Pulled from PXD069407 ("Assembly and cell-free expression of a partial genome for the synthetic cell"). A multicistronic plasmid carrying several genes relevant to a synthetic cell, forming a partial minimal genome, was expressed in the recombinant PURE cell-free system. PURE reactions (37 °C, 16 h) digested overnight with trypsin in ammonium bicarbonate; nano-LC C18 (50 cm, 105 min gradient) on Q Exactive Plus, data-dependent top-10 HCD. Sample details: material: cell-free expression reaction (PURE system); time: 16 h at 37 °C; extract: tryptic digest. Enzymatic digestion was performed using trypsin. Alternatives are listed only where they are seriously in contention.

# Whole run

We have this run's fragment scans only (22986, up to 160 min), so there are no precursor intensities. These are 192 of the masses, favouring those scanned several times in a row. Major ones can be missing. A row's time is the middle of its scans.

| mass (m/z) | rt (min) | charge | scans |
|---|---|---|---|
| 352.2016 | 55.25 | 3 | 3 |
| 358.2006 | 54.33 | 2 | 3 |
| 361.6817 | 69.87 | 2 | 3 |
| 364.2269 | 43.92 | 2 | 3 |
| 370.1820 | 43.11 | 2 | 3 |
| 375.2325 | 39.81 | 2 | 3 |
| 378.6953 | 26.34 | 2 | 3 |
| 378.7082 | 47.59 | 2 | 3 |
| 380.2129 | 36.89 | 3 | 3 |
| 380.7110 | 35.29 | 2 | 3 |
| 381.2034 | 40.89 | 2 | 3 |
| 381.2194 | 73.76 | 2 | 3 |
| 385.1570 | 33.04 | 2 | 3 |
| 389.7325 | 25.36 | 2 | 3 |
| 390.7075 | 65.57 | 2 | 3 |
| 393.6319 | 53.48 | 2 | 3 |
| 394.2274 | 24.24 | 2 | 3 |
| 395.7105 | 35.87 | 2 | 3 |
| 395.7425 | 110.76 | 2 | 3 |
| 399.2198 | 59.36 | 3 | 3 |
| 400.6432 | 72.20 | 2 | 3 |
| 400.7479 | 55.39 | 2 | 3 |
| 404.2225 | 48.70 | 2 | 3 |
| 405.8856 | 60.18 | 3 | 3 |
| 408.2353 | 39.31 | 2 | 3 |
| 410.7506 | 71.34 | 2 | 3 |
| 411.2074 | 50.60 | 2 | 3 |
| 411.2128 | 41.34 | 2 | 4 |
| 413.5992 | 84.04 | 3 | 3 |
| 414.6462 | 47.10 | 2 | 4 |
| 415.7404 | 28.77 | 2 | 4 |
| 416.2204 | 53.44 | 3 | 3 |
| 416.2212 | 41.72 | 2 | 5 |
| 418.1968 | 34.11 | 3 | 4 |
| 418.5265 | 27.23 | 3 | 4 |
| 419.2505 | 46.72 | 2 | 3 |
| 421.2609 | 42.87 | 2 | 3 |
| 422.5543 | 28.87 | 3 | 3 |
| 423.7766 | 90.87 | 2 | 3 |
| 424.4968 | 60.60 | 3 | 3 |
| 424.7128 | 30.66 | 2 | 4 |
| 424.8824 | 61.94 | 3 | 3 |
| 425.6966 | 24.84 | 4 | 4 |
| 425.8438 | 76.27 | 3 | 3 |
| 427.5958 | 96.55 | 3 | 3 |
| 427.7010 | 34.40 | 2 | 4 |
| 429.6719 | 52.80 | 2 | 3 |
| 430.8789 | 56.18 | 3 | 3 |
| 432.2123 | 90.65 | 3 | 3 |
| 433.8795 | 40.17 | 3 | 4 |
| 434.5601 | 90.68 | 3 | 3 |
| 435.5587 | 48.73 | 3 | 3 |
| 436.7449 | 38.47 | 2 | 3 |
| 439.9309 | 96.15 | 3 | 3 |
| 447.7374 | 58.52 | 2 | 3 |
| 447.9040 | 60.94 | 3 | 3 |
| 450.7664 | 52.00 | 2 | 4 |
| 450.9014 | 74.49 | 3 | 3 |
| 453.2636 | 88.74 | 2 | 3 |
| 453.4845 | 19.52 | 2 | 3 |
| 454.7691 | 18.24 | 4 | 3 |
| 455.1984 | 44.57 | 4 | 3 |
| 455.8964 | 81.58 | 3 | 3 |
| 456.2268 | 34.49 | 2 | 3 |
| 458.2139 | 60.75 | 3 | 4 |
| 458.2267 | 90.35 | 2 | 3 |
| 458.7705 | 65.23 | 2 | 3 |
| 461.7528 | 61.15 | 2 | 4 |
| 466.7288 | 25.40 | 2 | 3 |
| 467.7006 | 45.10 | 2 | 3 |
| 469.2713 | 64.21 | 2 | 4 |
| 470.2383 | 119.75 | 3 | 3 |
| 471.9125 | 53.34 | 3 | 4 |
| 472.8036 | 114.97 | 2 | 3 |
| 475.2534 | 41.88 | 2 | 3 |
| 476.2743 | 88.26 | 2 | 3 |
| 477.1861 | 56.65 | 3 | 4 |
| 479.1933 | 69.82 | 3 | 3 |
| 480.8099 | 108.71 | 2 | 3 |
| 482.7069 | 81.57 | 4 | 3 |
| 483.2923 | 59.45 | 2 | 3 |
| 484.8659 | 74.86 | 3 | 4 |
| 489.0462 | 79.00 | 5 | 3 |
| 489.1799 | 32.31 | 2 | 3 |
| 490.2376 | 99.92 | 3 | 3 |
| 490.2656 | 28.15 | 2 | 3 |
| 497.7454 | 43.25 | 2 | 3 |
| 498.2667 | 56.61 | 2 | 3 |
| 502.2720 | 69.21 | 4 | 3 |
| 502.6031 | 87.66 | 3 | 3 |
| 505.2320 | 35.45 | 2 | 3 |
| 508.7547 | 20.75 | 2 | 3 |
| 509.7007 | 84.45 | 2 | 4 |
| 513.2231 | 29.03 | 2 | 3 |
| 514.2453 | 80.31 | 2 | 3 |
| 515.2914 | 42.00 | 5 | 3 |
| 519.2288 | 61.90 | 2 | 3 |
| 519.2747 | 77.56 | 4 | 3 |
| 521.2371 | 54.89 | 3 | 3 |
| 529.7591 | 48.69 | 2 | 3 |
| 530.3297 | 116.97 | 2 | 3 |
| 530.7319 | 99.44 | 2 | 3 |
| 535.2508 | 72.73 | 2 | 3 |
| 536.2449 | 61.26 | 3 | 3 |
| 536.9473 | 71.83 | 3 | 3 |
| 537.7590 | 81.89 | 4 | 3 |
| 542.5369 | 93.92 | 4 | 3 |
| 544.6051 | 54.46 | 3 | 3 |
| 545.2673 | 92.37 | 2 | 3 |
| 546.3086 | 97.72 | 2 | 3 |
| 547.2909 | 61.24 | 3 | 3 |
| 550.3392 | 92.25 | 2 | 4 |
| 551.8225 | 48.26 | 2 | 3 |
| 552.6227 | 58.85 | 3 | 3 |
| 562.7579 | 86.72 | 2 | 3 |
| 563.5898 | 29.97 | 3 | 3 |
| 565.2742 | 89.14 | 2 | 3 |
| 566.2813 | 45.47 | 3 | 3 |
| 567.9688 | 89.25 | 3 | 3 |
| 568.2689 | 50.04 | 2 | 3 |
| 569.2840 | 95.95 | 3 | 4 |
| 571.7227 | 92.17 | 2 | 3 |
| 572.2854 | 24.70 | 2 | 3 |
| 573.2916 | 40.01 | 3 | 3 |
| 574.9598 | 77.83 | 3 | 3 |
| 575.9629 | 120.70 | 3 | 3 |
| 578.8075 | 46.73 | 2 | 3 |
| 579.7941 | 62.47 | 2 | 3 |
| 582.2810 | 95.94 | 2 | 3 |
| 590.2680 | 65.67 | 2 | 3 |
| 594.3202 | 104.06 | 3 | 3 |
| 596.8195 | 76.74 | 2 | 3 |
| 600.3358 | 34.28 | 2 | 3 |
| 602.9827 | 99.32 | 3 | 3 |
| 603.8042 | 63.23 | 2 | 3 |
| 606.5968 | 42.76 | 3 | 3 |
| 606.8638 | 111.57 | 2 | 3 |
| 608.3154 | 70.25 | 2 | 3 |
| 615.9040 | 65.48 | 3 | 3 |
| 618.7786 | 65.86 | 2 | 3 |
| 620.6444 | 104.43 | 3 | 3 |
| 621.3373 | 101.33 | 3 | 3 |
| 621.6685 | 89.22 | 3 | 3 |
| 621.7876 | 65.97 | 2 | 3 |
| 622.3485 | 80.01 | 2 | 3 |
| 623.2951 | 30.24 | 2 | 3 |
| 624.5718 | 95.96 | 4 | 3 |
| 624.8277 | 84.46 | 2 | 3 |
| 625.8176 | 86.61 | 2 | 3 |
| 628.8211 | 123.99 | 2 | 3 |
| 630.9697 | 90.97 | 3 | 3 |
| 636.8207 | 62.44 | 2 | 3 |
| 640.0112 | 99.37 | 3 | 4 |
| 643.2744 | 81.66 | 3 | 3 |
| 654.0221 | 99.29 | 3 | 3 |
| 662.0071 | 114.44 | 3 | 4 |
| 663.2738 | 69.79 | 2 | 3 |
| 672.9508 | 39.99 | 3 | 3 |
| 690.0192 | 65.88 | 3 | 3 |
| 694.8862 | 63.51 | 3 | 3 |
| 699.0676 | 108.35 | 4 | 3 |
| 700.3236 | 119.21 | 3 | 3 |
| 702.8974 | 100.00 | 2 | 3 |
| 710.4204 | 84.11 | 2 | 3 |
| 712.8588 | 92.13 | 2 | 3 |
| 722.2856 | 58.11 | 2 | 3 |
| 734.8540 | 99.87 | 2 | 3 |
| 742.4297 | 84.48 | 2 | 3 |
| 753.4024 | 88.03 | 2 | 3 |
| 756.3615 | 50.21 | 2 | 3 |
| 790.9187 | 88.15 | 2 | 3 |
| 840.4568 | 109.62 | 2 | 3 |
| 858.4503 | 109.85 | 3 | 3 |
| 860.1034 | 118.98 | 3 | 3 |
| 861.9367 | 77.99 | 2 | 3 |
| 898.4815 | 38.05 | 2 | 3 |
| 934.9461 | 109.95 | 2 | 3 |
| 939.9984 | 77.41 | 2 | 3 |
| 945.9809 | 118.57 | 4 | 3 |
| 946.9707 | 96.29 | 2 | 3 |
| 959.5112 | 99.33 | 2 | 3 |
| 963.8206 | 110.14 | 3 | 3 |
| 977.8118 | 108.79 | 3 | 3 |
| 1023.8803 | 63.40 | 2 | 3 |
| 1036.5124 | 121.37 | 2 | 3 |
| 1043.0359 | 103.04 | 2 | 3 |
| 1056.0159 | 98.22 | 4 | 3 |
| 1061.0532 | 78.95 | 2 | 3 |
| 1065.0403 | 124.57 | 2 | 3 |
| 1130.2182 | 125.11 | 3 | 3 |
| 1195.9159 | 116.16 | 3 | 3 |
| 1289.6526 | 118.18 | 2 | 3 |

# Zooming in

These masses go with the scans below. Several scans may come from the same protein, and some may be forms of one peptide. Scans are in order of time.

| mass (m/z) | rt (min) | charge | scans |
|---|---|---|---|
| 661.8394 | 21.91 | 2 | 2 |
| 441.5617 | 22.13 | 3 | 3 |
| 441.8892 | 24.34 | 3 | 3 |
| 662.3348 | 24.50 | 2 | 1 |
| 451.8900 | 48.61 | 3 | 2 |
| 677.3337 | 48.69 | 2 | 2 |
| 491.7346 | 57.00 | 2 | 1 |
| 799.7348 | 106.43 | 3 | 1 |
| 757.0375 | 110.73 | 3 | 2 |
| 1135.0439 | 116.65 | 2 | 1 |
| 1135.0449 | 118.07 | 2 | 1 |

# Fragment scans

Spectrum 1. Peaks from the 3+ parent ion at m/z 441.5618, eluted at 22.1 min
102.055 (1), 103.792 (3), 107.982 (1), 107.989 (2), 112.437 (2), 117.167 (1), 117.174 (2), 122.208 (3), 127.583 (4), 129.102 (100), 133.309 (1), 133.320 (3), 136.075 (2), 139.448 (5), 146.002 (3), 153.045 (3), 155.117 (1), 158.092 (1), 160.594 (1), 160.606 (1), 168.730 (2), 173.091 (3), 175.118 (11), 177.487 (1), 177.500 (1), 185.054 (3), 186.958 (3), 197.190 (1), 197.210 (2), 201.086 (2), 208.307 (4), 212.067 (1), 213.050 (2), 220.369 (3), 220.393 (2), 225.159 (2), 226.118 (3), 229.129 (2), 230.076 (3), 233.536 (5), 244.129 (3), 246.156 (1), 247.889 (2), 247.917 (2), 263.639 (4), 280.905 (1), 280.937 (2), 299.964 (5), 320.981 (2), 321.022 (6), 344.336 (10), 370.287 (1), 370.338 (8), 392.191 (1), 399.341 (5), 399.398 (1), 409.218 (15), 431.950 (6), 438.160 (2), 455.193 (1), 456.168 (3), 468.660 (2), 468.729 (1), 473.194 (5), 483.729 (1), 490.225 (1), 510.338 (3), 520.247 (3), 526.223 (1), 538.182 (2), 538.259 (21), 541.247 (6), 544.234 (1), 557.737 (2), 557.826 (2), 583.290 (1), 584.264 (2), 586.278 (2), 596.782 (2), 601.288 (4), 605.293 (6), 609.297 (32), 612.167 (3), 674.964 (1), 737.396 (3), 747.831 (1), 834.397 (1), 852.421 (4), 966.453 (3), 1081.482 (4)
Assigned peaks:
* 609.30 = y(5)+
* 538.26 = y(4)+
* 409.22 = y(3)+
* 175.12 = y(1)+
* 541.25 = y(9)++
* 605.29 = y(10)++
* 473.19 = internal KDND
* 1081.48 = y(9)+
* 852.42 = y(7)+
* 520.25 = y(4)-H2O+
* 966.45 = y(8)+
* 737.40 = y(6)+
* 229.13 = y(2)-NH3+
* 586.28 = b(5)+
* 136.08 = Imm-Y
* 596.78 = y(10)-NH3++
* 225.16 = b(2)-NH3+
* 246.16 = y(2)+
* 158.09 = y(1)-NH3+
* 483.73 = y(8)++
* 102.06 = Imm-E
* 392.19 = y(3)-NH3+
* 834.40 = y(7)-H2O+
Peptide call: IKDNDKAEYAR - 99%
From: Primer terminal protein (3, P03681, Bacillus phage phi29)

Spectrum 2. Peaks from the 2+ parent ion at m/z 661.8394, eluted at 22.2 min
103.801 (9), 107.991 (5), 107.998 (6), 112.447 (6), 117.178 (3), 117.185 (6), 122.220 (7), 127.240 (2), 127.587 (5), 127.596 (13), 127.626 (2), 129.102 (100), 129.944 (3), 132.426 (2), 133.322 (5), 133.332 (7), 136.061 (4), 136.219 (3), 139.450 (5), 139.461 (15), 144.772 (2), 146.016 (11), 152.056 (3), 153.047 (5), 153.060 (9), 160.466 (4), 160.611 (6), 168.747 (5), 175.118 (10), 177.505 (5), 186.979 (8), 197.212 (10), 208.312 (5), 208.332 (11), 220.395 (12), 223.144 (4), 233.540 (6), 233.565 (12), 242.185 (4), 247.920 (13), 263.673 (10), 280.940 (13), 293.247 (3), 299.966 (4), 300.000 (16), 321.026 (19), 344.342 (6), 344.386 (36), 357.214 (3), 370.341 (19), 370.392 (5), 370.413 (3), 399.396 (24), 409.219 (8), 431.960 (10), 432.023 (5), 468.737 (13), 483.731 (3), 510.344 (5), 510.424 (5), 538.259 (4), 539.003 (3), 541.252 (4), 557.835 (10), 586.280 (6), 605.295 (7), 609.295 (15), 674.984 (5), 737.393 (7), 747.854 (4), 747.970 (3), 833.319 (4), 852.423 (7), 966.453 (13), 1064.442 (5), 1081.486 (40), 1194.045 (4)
The same neutral mass as scan 1, in a different charge state and at about the same time. Shared peaks include that scan's y(5)+, y(6)+, y(7)+, y(8)+, y(8)++, y(9)+, y(9)++ and y(10)++.
Assigned peaks:
* 1081.49 = y(9)+
* 609.30 = y(5)+
* 966.45 = y(8)+
* 175.12 = y(1)+
* 409.22 = y(3)+
* 737.39 = y(6)+
* 605.30 = y(10)++
* 852.42 = y(7)+
* 586.28 = b(5)+
* 242.19 = b(2)+
* 538.26 = y(4)+
* 541.25 = y(9)++
* 483.73 = y(8)++
* 357.21 = b(3)+
Peptide call: IKDNDKAEYAR - 99%
From: Primer terminal protein (3, P03681, Bacillus phage phi29)

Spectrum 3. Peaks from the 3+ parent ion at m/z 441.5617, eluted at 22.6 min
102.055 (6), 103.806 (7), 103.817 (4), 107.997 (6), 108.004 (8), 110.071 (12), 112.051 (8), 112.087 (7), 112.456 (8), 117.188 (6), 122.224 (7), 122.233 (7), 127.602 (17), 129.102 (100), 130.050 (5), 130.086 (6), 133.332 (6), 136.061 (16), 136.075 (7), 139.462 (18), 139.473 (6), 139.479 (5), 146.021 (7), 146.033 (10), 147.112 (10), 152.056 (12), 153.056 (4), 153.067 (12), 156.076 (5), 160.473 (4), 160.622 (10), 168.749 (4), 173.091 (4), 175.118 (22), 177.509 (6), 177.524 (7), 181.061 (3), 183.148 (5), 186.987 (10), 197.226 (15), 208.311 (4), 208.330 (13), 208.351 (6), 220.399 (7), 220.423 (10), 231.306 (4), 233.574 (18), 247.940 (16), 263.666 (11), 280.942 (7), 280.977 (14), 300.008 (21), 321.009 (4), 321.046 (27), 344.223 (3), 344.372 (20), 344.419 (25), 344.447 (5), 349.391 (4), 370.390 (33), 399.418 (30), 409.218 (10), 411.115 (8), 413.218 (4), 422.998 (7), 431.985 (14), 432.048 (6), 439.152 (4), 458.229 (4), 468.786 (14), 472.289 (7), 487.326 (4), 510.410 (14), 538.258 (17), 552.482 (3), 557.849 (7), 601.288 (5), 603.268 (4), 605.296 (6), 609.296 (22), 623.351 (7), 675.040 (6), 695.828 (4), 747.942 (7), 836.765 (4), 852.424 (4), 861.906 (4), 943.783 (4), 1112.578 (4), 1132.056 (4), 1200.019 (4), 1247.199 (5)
The same precursor as scan 1. Shared peaks include that scan's y(1)+, y(3)+, y(4)+, y(5)+, y(7)+ and y(10)++.
Assigned peaks:
* 175.12 = y(1)+
* 609.30 = y(5)+
* 538.26 = y(4)+
* 409.22 = y(3)+
* 136.08 = Imm-Y
* 112.09 = Imm-R-NH3
* 102.06 = Imm-E
* 605.30 = y(10)++
* 852.42 = y(7)+
Peptide call: IKDNDKAEYAR - 90%
From: Primer terminal protein (3, P03681, Bacillus phage phi29)

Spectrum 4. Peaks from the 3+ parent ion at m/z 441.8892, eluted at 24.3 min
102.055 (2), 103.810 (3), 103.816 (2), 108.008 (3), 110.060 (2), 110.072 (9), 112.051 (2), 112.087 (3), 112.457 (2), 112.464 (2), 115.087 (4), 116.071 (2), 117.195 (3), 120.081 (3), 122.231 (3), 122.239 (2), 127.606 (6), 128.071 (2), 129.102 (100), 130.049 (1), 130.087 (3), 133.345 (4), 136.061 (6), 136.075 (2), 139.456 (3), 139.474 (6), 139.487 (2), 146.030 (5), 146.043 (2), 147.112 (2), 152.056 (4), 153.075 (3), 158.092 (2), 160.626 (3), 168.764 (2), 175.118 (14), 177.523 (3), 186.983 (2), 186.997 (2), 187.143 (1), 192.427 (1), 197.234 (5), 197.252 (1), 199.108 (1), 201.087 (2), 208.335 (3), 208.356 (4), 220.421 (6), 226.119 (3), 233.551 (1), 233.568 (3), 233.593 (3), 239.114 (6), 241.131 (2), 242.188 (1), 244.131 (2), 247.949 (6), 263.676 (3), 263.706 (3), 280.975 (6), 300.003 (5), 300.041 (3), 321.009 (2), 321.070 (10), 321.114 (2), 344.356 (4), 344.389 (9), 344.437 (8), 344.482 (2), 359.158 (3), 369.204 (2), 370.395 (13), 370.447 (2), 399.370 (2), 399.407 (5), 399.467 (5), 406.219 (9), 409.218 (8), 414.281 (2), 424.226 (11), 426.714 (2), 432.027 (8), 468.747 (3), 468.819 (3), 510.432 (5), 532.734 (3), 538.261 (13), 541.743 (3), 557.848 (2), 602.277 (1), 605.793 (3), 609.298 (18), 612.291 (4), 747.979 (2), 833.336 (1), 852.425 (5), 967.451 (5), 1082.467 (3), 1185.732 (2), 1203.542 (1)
Compared with scan 2, this peptide measures about 0.98 Da heavier. Shared peaks include scan 2's b(2)+, y(1)+, y(3)+, y(4)+, y(5)+ and y(7)+. Moved by the same mass, divided by the ion's charge: scan 2's y(8)+ to 967.45, y(9)+ to 1082.47, y(9)++ to 541.74, y(10)++ to 605.79.
Assigned peaks:
* 609.30 = y(5)+
* 175.12 = y(1)+
* 538.26 = y(4)+
* 409.22 = y(3)+
* 852.43 = y(7)+
* 967.45 = y(8)+
* 541.74 = y(9)++
* 605.79 = y(10)++
* 1082.47 = y(9)+
* 112.09 = Imm-R-NH3
* 532.73 = y(9)-H2O++
* 136.08 = Imm-Y
* 102.06 = Imm-E
* 426.71 = y(7)++
* 158.09 = y(1)-NH3+
* 369.20 = y(6)++
* 242.19 = b(2)+
Peptide call: IKDN[Deamidated]DKAEYAR - 99%
From: Primer terminal protein (3, P03681, Bacillus phage phi29)

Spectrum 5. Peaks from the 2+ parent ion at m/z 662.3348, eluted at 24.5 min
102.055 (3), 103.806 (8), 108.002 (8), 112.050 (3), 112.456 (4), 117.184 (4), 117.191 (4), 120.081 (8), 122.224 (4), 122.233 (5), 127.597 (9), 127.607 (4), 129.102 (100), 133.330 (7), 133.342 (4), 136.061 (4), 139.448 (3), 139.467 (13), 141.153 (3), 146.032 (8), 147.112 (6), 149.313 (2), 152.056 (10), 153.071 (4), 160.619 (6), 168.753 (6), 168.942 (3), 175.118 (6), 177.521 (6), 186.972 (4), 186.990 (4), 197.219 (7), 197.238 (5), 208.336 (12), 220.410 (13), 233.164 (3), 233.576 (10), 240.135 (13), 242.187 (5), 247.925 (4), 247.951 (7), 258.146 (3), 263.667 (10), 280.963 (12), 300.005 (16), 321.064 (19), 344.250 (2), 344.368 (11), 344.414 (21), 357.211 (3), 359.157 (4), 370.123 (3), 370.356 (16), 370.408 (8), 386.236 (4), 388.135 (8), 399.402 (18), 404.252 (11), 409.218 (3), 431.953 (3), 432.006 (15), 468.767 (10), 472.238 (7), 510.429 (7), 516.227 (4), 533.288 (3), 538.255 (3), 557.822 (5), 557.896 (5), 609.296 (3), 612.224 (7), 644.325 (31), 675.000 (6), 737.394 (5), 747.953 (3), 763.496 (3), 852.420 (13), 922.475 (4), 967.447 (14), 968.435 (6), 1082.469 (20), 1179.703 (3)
The same neutral mass as scan 4, in a different charge state and at about the same time. The peaks in common include that scan's b(2)+, y(1)+, y(3)+, y(4)+, y(5)+, y(7)+, y(8)+ and y(9)+.
Assigned peaks:
* 1082.47 = y(9)+
* 967.45 = y(8)+
* 852.42 = y(7)+
* 472.24 = b(4)+
* 175.12 = y(1)+
* 242.19 = b(2)+
* 737.39 = y(6)+
* 538.26 = y(4)+
* 409.22 = y(3)+
* 357.21 = b(3)+
* 609.30 = y(5)+
* 102.06 = Imm-E
Peptide call: IKDN[Deamidated]DKAEYAR - 90%
From: Primer terminal protein (3, P03681, Bacillus phage phi29)

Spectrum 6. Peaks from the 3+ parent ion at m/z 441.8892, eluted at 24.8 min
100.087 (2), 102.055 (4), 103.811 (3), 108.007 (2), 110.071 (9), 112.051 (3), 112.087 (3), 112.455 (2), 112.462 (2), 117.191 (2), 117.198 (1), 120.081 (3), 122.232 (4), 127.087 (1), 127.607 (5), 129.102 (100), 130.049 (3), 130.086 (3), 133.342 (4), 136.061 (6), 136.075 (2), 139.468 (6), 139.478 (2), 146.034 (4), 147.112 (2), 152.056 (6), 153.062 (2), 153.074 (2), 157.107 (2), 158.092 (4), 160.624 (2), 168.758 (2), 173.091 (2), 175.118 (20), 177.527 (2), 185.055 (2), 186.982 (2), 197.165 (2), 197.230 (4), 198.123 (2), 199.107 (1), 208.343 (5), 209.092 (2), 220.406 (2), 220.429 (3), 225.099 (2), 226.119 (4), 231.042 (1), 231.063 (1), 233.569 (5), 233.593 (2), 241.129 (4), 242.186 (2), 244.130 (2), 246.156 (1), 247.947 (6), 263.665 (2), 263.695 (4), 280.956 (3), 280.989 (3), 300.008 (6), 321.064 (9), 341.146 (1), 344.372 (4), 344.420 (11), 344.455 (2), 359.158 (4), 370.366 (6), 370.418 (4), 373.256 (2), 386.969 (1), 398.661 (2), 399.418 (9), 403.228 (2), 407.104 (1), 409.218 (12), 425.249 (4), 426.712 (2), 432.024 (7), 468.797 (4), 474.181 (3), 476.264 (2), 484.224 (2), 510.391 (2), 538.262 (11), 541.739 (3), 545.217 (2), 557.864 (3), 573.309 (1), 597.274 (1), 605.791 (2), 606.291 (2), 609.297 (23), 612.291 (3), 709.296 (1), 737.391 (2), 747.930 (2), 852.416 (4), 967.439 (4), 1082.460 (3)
The same precursor as scan 4. Shared peaks include that scan's y(4)+, y(5)+, y(7)+, y(7)++, y(8)+, y(9)+, y(9)++ and y(10)++.
Assigned peaks:
* 609.30 = y(5)+
* 175.12 = y(1)+
* 409.22 = y(3)+
* 538.26 = y(4)+
* 102.06 = Imm-E
* 158.09 = y(1)-NH3+
* 967.44 = y(8)+
* 852.42 = y(7)+
* 541.74 = y(9)++
* 112.09 = Imm-R-NH3
* 474.18 = internal KDN[Deamidated]D
* 1082.46 = y(9)+
* 737.39 = y(6)+
* 426.71 = y(7)++
* 606.29 = y(10)++ M+1
* 605.79 = y(10)++
* 157.11 = y(1)-H2O+
* 242.19 = b(2)+
* 484.22 = y(8)++
* 136.08 = Imm-Y
* 246.16 = y(2)+
* 597.27 = y(10)-NH3++
Peptide call: IKDN[Deamidated]DKAEYAR - 99%
From: Primer terminal protein (3, P03681, Bacillus phage phi29)

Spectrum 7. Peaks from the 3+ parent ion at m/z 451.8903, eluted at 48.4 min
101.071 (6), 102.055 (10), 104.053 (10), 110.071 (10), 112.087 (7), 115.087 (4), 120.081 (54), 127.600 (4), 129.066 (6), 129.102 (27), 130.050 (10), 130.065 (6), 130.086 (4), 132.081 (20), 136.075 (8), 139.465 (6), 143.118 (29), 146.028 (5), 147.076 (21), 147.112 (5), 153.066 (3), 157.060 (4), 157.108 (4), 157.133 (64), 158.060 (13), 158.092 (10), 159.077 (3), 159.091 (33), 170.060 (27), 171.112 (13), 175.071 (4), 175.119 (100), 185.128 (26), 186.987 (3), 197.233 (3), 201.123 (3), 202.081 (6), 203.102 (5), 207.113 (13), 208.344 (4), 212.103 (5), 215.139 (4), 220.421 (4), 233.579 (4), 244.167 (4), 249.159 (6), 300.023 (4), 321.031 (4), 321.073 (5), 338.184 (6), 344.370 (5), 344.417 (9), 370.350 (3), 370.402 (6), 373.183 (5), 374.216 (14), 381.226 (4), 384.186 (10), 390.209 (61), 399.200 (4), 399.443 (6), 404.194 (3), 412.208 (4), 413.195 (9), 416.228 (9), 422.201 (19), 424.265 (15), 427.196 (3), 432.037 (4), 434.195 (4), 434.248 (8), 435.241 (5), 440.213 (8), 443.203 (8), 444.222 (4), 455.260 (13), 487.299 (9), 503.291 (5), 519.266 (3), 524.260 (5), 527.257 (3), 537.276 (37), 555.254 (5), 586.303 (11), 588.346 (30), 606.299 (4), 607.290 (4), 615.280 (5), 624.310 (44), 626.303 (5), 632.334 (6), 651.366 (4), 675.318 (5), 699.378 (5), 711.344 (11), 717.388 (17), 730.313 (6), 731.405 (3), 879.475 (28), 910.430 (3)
Assigned peaks:
* 175.12 = y(1)+
* 390.21 = y(3)+
* 120.08 = Imm-F
* 624.31 = y(5)+
* 537.28 = y(4)+
* 159.09 = Imm-W
* 711.34 = y(6)+
* 158.09 = b(2)++
* 102.06 = Imm-E
* 416.23 = a(3)+
* 112.09 = Imm-R-NH3
* 101.07 = Imm-Q
* 555.25 = b(4)-NH3+
* 626.30 = b(5)-NH3+
* 373.18 = y(3)-NH3+
* 444.22 = b(3)+
* 157.11 = y(1)-H2O+
* 607.29 = y(5)-NH3+
* 606.30 = y(5)-H2O+
* 427.20 = b(3)-NH3+
* 910.43 = y(8)+
* 519.27 = y(4)-H2O+
Peptide call: WKEQASSFTNR - 99%
From: Primer terminal protein (3, P03681, Bacillus phage phi29)

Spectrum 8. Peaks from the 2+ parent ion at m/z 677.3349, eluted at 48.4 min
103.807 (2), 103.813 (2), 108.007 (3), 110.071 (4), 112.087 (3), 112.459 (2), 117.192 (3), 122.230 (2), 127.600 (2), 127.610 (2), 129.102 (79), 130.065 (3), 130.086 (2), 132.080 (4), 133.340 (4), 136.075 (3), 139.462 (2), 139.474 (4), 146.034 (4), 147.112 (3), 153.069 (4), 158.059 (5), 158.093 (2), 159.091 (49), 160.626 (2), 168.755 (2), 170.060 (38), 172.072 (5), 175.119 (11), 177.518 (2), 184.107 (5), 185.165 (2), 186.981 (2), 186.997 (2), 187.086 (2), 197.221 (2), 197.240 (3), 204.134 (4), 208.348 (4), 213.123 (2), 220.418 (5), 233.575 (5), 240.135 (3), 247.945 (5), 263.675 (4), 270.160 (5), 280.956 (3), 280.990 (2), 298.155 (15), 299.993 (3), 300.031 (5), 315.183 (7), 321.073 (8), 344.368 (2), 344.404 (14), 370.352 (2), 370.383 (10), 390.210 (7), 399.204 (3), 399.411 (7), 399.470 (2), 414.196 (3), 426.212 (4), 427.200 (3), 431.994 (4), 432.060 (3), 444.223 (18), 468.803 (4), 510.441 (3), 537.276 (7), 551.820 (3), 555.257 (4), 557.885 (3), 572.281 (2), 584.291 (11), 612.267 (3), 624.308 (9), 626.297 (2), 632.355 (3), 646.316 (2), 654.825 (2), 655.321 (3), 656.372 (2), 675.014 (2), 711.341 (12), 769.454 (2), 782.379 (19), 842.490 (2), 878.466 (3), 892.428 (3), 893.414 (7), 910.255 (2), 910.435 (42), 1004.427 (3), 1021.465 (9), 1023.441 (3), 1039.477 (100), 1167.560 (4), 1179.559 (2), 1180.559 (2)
Same neutral mass as scan 7, in a different charge state and at about the same time. Recurring here: scan 7's b(3)+, y(1)+, y(3)+, y(4)+, y(5)+, y(6)+ and y(8)+.
Assigned peaks:
* 1039.48 = y(9)+
* 159.09 = Imm-W
* 910.44 = y(8)+
* 782.38 = y(7)+
* 444.22 = b(3)+
* 298.16 = b(2)-NH3+
* 711.34 = y(6)+
* 584.29 = y(10)++
* 175.12 = y(1)+
* 624.31 = y(5)+
* 1021.47 = y(9)-H2O+
* 390.21 = y(3)+
* 893.41 = y(8)-NH3+
* 315.18 = b(2)+
* 537.28 = y(4)+
* 426.21 = b(3)-H2O+
* 555.26 = b(4)-NH3+
* 427.20 = b(3)-NH3+
* 892.43 = y(8)-H2O+
* 112.09 = Imm-R-NH3
* 626.30 = b(5)-NH3+
* 572.28 = b(4)+
* 158.09 = y(1)-NH3+
Peptide call: WKEQASSFTNR - 90%
From: Primer terminal protein (3, P03681, Bacillus phage phi29)

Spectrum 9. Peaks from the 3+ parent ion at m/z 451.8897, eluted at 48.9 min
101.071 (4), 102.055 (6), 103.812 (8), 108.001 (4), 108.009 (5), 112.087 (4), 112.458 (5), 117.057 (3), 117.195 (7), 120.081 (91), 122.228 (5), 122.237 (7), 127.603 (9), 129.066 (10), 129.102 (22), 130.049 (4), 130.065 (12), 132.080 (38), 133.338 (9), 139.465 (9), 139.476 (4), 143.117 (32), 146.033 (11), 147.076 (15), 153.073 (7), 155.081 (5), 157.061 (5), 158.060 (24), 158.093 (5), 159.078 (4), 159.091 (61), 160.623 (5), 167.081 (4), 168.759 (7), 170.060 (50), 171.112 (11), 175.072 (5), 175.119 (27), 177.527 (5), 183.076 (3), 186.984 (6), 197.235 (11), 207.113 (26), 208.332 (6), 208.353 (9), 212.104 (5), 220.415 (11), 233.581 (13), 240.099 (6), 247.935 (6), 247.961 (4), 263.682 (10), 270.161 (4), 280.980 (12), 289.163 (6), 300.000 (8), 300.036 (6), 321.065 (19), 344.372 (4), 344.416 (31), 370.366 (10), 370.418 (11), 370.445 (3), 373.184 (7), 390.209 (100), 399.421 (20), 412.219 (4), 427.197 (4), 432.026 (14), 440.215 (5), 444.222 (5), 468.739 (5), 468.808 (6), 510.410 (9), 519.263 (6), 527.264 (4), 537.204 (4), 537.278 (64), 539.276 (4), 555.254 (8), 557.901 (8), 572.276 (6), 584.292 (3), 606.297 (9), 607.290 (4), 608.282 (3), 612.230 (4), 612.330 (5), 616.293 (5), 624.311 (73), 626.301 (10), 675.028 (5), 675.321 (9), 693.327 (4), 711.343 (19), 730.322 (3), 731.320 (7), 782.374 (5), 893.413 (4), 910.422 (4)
The same precursor as scan 7. The peaks in common include scan 7's b(2)++, b(3)+, y(1)+, y(3)+, y(4)+, y(5)+, y(6)+ and y(8)+.
Assigned peaks:
* 390.21 = y(3)+
* 120.08 = Imm-F
* 624.31 = y(5)+
* 537.28 = y(4)+
* 159.09 = Imm-W
* 175.12 = y(1)+
* 711.34 = y(6)+
* 147.08 = internal SS-CO
* 626.30 = b(5)-NH3+
* 606.30 = y(5)-H2O+
* 555.25 = b(4)-NH3+
* 373.18 = y(3)-NH3+
* 572.28 = b(4)+
* 289.16 = y(2)+
* 102.06 = Imm-E
* 519.26 = y(4)-H2O+
* 444.22 = b(3)+
* 158.09 = b(2)++
* 175.07 = internal SS
* 782.37 = y(7)+
* 157.06 = internal SS-H2O
* 607.29 = y(5)-NH3+
* 101.07 = Imm-Q
* 693.33 = y(6)-H2O+
* 910.42 = y(8)+
* 427.20 = b(3)-NH3+
* 893.41 = y(8)-NH3+
* 159.08 = internal AS
* 112.09 = Imm-R-NH3
* 584.29 = y(10)++
Peptide call: WKEQASSFTNR - 99%
From: Primer terminal protein (3, P03681, Bacillus phage phi29)

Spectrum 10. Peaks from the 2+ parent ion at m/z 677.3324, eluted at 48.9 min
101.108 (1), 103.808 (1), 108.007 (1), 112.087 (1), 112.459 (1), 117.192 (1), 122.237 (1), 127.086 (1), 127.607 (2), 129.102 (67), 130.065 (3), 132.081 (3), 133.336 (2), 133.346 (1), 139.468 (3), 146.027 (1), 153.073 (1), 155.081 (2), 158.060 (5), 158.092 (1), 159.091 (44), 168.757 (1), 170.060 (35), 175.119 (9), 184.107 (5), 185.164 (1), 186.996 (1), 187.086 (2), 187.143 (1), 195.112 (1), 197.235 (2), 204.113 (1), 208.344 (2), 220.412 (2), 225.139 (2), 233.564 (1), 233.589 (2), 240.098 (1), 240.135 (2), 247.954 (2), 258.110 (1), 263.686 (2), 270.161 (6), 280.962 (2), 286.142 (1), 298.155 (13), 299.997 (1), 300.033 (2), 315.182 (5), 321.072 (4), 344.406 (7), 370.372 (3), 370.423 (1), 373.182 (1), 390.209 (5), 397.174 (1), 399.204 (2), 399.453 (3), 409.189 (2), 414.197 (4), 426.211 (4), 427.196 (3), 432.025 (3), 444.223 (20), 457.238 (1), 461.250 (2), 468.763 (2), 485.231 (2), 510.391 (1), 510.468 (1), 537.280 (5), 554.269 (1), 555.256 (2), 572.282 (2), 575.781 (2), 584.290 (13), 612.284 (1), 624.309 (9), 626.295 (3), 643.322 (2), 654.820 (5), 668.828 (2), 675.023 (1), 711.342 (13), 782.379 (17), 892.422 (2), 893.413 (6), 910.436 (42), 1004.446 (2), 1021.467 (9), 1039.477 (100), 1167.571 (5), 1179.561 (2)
The same neutral mass as scan 7, at another charge. Shared peaks include scan 7's b(3)+, y(1)+, y(3)+, y(4)+, y(5)+, y(6)+ and y(8)+.
Assigned peaks:
* 1039.48 = y(9)+
* 159.09 = Imm-W
* 910.44 = y(8)+
* 444.22 = b(3)+
* 782.38 = y(7)+
* 711.34 = y(6)+
* 298.16 = b(2)-NH3+
* 584.29 = y(10)++
* 1021.47 = y(9)-H2O+
* 175.12 = y(1)+
* 624.31 = y(5)+
* 893.41 = y(8)-NH3+
* 537.28 = y(4)+
* 390.21 = y(3)+
* 315.18 = b(2)+
* 1167.57 = y(10)+
* 426.21 = b(3)-H2O+
* 427.20 = b(3)-NH3+
* 626.30 = b(5)-NH3+
* 555.26 = b(4)-NH3+
* 892.42 = y(8)-H2O+
* 572.28 = b(4)+
* 575.78 = y(10)-NH3++
* 643.32 = b(5)+
* 457.24 = internal KEQA
* 101.11 = Imm-K
* 240.10 = internal EQ-H2O
* 112.09 = Imm-R-NH3
* 258.11 = internal EQ
* 158.09 = y(1)-NH3+
* 373.18 = y(3)-NH3+
* 554.27 = b(4)-H2O+
Peptide call: WKEQASSFTNR - 99%
From: Primer terminal protein (3, P03681, Bacillus phage phi29)

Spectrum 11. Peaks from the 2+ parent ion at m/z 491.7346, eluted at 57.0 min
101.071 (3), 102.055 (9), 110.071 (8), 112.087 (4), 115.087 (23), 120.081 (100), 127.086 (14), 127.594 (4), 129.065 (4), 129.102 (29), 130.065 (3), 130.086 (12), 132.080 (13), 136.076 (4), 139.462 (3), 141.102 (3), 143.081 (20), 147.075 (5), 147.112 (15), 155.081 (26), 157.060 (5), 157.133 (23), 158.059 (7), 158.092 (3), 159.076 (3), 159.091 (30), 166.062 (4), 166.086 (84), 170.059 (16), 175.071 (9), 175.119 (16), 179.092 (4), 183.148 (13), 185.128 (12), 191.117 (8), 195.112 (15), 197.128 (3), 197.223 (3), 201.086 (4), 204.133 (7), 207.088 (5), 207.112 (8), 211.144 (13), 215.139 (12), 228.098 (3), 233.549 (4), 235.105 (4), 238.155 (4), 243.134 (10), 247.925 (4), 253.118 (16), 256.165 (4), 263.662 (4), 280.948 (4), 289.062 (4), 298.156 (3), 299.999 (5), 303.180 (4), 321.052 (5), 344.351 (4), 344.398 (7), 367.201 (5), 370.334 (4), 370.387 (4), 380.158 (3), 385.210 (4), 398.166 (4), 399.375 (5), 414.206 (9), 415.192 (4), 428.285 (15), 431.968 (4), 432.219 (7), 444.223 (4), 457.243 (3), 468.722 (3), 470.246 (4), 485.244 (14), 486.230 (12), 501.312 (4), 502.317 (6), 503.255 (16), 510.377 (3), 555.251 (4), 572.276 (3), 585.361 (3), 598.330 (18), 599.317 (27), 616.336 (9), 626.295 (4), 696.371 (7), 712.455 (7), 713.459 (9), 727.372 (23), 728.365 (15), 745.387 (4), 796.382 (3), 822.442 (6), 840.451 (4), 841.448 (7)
Against scan 9, the neutral mass is about 371.19 Da lighter. Recurring here: scan 9's b(3)+ and b(4)+. Moved by the same mass: scan 9's y(4)+ to 166.09 (y(1)+ here), y(5)+ to 253.12 (y(2)+ here).
Assigned peaks:
* 120.08 = Imm-F
* 166.09 = y(1)+
* 159.09 = Imm-W
* 253.12 = y(2)+
* 102.06 = Imm-E
* 235.11 = y(2)-H2O+
* 444.22 = b(3)+
* 626.30 = b(5)-NH3+
* 555.25 = b(4)-NH3+
* 796.38 = y(7)+
* 101.07 = Imm-Q
* 572.28 = b(4)+
* 298.16 = b(2)-NH3+
* 457.24 = internal KEQA
Peptide call: WKEQASSF - 98%
From: Primer terminal protein (3, P03681, Bacillus phage phi29)

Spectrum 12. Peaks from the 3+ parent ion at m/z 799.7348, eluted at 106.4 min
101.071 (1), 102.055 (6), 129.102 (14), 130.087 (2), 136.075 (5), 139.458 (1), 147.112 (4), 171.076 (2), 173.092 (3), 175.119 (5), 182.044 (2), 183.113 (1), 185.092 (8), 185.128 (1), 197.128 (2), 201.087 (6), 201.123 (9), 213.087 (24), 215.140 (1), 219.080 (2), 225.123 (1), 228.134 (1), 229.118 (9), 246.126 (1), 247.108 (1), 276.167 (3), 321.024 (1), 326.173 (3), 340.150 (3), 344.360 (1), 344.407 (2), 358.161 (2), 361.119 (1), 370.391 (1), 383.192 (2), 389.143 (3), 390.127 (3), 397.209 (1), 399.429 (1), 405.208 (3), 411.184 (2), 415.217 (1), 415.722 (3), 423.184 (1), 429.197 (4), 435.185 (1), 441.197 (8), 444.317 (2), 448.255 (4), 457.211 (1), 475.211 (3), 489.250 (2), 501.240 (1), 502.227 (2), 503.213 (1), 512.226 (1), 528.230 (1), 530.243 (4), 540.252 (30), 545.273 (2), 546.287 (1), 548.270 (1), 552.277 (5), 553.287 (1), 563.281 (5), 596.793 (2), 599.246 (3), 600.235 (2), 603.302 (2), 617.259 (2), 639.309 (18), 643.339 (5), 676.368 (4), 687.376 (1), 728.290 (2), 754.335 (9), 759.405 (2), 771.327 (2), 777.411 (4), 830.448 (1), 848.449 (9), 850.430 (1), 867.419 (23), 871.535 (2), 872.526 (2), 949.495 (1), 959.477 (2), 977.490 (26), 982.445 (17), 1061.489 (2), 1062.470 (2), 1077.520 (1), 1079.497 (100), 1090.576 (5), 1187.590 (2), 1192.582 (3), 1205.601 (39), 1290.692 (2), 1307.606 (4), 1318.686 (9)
Assigned peaks:
* 1079.50 = y(9)+
* 1205.60 = b(11)+
* 540.25 = y(9)++
* 977.49 = b(9)+
* 213.09 = internal PD
* 867.42 = y(7)+
* 639.31 = y(5)+
* 982.45 = y(8)+
* 848.45 = b(8)+
* 1318.69 = b(12)+
* 201.12 = internal DL-CO
* 754.34 = y(6)+
* 229.12 = internal DL
* 185.09 = internal PD-CO
* 441.20 = internal DIPD
* 201.09 = internal AE
* 102.06 = Imm-E
* 563.28 = b(5)+
* 1090.58 = b(10)+
* 136.08 = Imm-Y
* 175.12 = y(1)+
* 552.28 = y(4)+
* 676.37 = b(6)+
* 1307.61 = y(11)+
* 429.20 = internal AEID
* 448.26 = b(4)+
* 777.41 = b(7)+
* 1192.58 = y(10)+
* 276.17 = y(2)+
* 405.21 = y(3)+
* 173.09 = internal TA
* 340.15 = internal EID-H2O
* 415.72 = b(8)-H2O++
* 326.17 = internal DIP
* 1061.49 = y(9)-H2O+
* 1187.59 = b(11)-H2O+
* 489.25 = b(9)++
* 596.79 = y(10)++
* 1062.47 = y(9)-NH3+
* 197.13 = internal LT-H2O
* 358.16 = internal EID
* 1290.69 = a(12)+
* 759.41 = b(7)-H2O+
* 603.30 = b(11)++
* 959.48 = b(9)-H2O+
* 545.27 = b(5)-H2O+
* 435.19 = internal YGVD
* 949.50 = a(9)+
* 528.23 = internal PDLDS
* 415.22 = internal LTAE
* 215.14 = internal LT
Peptide call: KYGVDLTAEIDIPDLDSFETR - 99%
From: Primer terminal protein (3, P03681, Bacillus phage phi29)

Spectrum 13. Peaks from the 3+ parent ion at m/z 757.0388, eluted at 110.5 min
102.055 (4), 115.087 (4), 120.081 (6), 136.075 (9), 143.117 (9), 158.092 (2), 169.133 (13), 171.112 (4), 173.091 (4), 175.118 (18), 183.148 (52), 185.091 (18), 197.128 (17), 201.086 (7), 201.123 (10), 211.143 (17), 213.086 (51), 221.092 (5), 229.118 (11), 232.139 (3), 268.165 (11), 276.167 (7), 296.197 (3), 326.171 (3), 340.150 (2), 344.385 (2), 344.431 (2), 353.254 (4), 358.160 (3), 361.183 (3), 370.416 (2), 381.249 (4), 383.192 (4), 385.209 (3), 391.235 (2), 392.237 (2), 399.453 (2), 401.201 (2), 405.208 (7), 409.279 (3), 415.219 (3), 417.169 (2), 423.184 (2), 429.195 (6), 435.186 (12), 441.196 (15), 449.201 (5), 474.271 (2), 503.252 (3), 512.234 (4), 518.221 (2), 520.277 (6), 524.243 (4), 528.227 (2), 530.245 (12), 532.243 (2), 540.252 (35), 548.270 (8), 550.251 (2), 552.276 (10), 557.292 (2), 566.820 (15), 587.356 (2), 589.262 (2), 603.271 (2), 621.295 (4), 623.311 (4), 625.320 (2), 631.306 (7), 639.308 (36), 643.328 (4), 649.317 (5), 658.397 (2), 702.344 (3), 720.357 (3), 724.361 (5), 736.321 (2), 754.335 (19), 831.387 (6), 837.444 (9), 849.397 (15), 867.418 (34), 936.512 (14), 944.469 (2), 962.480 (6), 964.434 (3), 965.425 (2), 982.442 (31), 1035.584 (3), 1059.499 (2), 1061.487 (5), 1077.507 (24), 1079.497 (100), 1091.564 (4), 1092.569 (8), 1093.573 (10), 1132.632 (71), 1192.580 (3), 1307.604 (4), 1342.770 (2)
Compared with scan 12, this peptide measures about 128.09 Da lighter. The peaks in common include scan 12's y(5)+, y(6)+, y(7)+, y(8)+, y(9)+, y(9)++, y(10)+ and y(11)+. Moved by the same mass: scan 12's b(5)+ to 435.19 (b(4)+ here), b(6)+ to 548.27 (b(5)+ here), b(7)+ to 649.32 (b(6)+ here), b(8)+ to 720.36 (b(7)+ here), b(9)+ to 849.40 (b(8)+ here).
Assigned peaks:
* 1079.50 = y(9)+
* 183.15 = internal IP-CO
* 213.09 = internal PD
* 639.31 = y(5)+
* 540.25 = y(9)++
* 867.42 = y(7)+
* 982.44 = y(8)+
* 1077.51 = b(10)+
* 754.34 = y(6)+
* 175.12 = y(1)+
* 185.09 = internal PD-CO
* 211.14 = internal IP
* 441.20 = internal DIPD
* 849.40 = b(8)+
* 435.19 = b(4)+
* 229.12 = internal DL
* 552.28 = y(4)+
* 201.12 = internal DL-CO
* 136.08 = Imm-Y
* 548.27 = b(5)+
* 201.09 = internal AE
* 631.31 = b(6)-H2O+
* 405.21 = y(3)+
* 276.17 = y(2)+
* 429.20 = internal AEID
* 120.08 = Imm-F
* 831.39 = b(8)-H2O+
* 962.48 = b(9)+
* 520.28 = a(5)+
* 1061.49 = y(9)-H2O+
* 221.09 = b(2)+
* 649.32 = b(6)+
* 621.30 = y(5)-H2O+
* 173.09 = internal TA
* 102.06 = Imm-E
* 1307.60 = y(11)+
* 326.17 = internal DIP
* 720.36 = b(7)+
* 964.43 = y(8)-H2O+
* 385.21 = internal GVDL
* 702.34 = b(7)-H2O+
* 415.22 = internal LTAE
* 1192.58 = y(10)+
* 358.16 = internal EID
* 1059.50 = b(10)-H2O+
* 401.20 = internal DLTA
* 944.47 = b(9)-H2O+
* 340.15 = internal EID-H2O
* 158.09 = y(1)-NH3+
* 965.43 = y(8)-NH3+
* 528.23 = internal PDLDS
* 736.32 = y(6)-H2O+
Peptide call: YGVDLTAEIDIPDLDSFETR - 90%
From: Primer terminal protein (3, P03681, Bacillus phage phi29)
Likely also present: GLPIPVVITVYADR (2+), giving b(2)+ 171.11, b(3)+ 268.17, y(3)+ 361.18, b(4)+ 381.25, y(4)+ 524.24, y(5)+ 623.31, y(6)+ 724.36, y(7)+ 837.44, y(8)+ 936.51, y(9)+ 1035.58, y(10)+ 1132.63, y(12)+ 1342.77

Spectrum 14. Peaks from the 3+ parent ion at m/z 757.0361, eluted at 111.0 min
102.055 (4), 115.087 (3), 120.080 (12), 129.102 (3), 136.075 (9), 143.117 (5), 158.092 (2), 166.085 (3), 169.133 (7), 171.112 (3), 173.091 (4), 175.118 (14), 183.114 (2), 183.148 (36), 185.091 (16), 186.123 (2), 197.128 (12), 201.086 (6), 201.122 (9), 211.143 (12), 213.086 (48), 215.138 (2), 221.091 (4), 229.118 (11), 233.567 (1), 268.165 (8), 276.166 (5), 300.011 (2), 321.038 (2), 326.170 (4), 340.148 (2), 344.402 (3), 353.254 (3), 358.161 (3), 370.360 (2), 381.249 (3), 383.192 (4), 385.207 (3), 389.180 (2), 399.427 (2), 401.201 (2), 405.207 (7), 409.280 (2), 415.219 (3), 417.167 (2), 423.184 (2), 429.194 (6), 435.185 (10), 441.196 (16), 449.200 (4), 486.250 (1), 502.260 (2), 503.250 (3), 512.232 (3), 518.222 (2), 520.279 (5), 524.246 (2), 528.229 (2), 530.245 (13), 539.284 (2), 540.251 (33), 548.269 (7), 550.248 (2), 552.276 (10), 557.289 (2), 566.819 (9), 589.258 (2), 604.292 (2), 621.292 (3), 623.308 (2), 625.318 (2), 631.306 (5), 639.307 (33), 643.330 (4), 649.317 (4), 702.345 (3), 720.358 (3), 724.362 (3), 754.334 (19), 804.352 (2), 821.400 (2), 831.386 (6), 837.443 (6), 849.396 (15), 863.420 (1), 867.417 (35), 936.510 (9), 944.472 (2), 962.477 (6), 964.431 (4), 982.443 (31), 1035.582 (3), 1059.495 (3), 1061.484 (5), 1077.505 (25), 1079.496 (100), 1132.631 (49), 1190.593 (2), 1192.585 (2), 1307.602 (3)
The same precursor as scan 13. Shared peaks include that scan's y(5)+, y(6)+, y(7)+, y(8)+, y(9)+, y(9)++, y(10)+ and y(11)+.
Assigned peaks:
* 1079.50 = y(9)+
* 213.09 = internal PD
* 183.15 = internal IP-CO
* 867.42 = y(7)+
* 540.25 = y(9)++
* 639.31 = y(5)+
* 982.44 = y(8)+
* 1077.51 = b(10)+
* 754.33 = y(6)+
* 185.09 = internal PD-CO
* 441.20 = internal DIPD
* 849.40 = b(8)+
* 175.12 = y(1)+
* 211.14 = internal IP
* 197.13 = internal LT-H2O
* 120.08 = Imm-F
* 229.12 = internal DL
* 435.19 = b(4)+
* 552.28 = y(4)+
* 201.12 = internal DL-CO
* 136.08 = Imm-Y
* 548.27 = b(5)+
* 405.21 = y(3)+
* 429.19 = internal AEID
* 831.39 = b(8)-H2O+
* 201.09 = internal AE
* 962.48 = b(9)+
* 631.31 = b(6)-H2O+
* 276.17 = y(2)+
* 1061.48 = y(9)-H2O+
* 221.09 = b(2)+
* 649.32 = b(6)+
* 173.09 = internal TA
* 102.06 = Imm-E
* 326.17 = internal DIP
* 964.43 = y(8)-H2O+
* 621.29 = y(5)-H2O+
* 720.36 = b(7)+
* 702.35 = b(7)-H2O+
* 415.22 = internal LTAE
* 1307.60 = y(11)+
* 1059.50 = b(10)-H2O+
* 385.21 = internal GVDL
* 358.16 = internal EID
* 1192.59 = y(10)+
* 944.47 = b(9)-H2O+
* 528.23 = internal PDLDS
* 158.09 = y(1)-NH3+
* 821.40 = a(8)+
* 215.14 = internal LT
* 401.20 = internal DLTA
* 340.15 = internal EID-H2O
* 1190.59 = b(11)+
Peptide call: YGVDLTAEIDIPDLDSFETR - 99%
From: Primer terminal protein (3, P03681, Bacillus phage phi29)

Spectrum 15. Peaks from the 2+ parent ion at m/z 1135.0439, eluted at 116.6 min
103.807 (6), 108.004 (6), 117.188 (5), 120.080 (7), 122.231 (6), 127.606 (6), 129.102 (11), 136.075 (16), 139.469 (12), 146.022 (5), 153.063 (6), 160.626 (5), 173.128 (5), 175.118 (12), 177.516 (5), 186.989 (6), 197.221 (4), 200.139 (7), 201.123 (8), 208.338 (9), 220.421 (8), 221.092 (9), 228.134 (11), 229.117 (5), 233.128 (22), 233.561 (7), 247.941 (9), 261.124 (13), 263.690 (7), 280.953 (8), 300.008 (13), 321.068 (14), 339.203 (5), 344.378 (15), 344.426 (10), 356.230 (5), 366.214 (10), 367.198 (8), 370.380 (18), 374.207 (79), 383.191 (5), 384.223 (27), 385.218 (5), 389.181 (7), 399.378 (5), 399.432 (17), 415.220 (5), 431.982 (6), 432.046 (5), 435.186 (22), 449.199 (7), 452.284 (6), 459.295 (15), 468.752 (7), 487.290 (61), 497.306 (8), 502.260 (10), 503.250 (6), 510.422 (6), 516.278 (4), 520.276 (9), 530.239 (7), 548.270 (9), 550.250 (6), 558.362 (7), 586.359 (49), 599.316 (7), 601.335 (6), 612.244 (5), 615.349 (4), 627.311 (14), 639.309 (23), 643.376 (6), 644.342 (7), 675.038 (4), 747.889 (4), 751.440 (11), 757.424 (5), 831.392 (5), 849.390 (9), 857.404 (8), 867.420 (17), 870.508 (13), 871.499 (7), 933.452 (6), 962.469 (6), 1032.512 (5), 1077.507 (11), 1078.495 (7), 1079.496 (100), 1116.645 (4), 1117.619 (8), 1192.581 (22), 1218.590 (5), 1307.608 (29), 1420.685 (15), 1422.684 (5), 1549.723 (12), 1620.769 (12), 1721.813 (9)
The same neutral mass as scan 14, in a different charge state, but 6 min later. Shared peaks include that scan's b(9)+, b(10)+, y(1)+, y(5)+, y(7)+, y(9)+, y(10)+ and y(11)+.
Assigned peaks:
* 1079.50 = y(9)+
* 1307.61 = y(11)+
* 639.31 = y(5)+
* 435.19 = b(4)+
* 1192.58 = y(10)+
* 867.42 = y(7)+
* 136.08 = Imm-Y
* 1420.69 = y(12)+
* 1620.77 = y(14)+
* 1549.72 = y(13)+
* 175.12 = y(1)+
* 1077.51 = b(10)+
* 1721.81 = y(15)+
* 221.09 = b(2)+
* 849.39 = b(8)+
* 548.27 = b(5)+
* 520.28 = a(5)+
* 120.08 = Imm-F
* 962.47 = b(9)+
* 415.22 = internal LTAE
* 831.39 = b(8)-H2O+
Peptide call: YGVDLTAEIDIPDLDSFETR - 99%
From: Primer terminal protein (3, P03681, Bacillus phage phi29)

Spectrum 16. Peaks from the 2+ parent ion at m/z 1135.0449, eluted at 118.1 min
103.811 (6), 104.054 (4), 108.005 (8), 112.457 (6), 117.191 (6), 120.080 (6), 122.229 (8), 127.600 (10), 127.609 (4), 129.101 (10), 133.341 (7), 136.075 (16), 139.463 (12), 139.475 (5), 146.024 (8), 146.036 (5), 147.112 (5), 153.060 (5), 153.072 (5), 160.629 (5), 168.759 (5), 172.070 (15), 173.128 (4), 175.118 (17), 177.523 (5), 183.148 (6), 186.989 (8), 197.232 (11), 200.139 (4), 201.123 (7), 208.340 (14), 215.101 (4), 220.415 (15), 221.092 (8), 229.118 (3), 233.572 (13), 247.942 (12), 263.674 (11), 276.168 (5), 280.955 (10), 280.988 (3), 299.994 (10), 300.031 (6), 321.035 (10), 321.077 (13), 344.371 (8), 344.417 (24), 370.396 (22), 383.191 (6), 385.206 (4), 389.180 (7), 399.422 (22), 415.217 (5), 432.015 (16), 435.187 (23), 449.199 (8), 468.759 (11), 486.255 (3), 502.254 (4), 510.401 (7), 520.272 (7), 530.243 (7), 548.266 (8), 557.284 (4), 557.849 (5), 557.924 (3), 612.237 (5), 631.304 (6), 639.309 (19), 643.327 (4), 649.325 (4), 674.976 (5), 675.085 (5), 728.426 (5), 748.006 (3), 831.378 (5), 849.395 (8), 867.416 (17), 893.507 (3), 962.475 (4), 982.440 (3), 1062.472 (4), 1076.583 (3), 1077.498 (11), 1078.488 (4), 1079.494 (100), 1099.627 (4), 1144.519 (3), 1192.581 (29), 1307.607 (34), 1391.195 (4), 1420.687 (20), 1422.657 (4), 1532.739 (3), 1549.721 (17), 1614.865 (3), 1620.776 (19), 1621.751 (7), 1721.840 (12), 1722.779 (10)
Same precursor as scan 15. Shared peaks include scan 15's y(7)+, y(9)+, y(10)+, y(11)+, y(12)+, y(13)+, y(14)+ and y(15)+.
Assigned peaks:
* 1079.49 = y(9)+
* 1307.61 = y(11)+
* 1192.58 = y(10)+
* 435.19 = b(4)+
* 1420.69 = y(12)+
* 639.31 = y(5)+
* 1620.78 = y(14)+
* 1549.72 = y(13)+
* 175.12 = y(1)+
* 867.42 = y(7)+
* 136.08 = Imm-Y
* 1721.84 = y(15)+
* 1077.50 = b(10)+
* 221.09 = b(2)+
* 849.40 = b(8)+
* 548.27 = b(5)+
* 520.27 = a(5)+
* 201.12 = internal DL-CO
* 120.08 = Imm-F
* 631.30 = b(6)-H2O+
* 415.22 = internal LTAE
* 276.17 = y(2)+
* 831.38 = b(8)-H2O+
* 649.33 = b(6)+
* 962.48 = b(9)+
* 215.10 = internal VD
* 1062.47 = y(9)-NH3+
* 385.21 = internal GVDL
* 1532.74 = y(13)-NH3+
* 229.12 = internal DL
* 982.44 = y(8)+
Peptide call: YGVDLTAEIDIPDLDSFETR - 99%
From: Primer terminal protein (3, P03681, Bacillus phage phi29)

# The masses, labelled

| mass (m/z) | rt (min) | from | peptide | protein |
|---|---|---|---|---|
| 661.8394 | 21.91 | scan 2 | IKDNDKAEYAR | Primer terminal protein (P03681) |
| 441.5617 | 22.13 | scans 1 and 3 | IKDNDKAEYAR | Primer terminal protein (P03681) |
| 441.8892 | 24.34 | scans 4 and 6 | IKDN[Deamidated]DKAEYAR | Primer terminal protein (P03681) |
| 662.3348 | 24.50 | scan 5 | IKDN[Deamidated]DKAEYAR | Primer terminal protein (P03681) |
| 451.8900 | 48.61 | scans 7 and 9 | WKEQASSFTNR | Primer terminal protein (P03681) |
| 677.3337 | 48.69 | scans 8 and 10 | WKEQASSFTNR | Primer terminal protein (P03681) |
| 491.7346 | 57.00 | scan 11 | WKEQASSF | Primer terminal protein (P03681) |
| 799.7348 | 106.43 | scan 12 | KYGVDLTAEIDIPDLDSFETR | Primer terminal protein (P03681) |
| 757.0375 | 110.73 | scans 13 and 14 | YGVDLTAEIDIPDLDSFETR | Primer terminal protein (P03681) |
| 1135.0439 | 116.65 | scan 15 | YGVDLTAEIDIPDLDSFETR | Primer terminal protein (P03681) |
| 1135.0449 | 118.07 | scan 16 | YGVDLTAEIDIPDLDSFETR | Primer terminal protein (P03681) |

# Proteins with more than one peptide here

- Scans 1, 2, 3, 4, 5, 6, 7, 8, 9, 10, 11, 12, 13, 14, 15 and 16: 5 peptides of Primer terminal protein (3, P03681, Bacillus phage phi29). These scans cover residues 9-19, 34-54 and 60-70 of its 266 residues.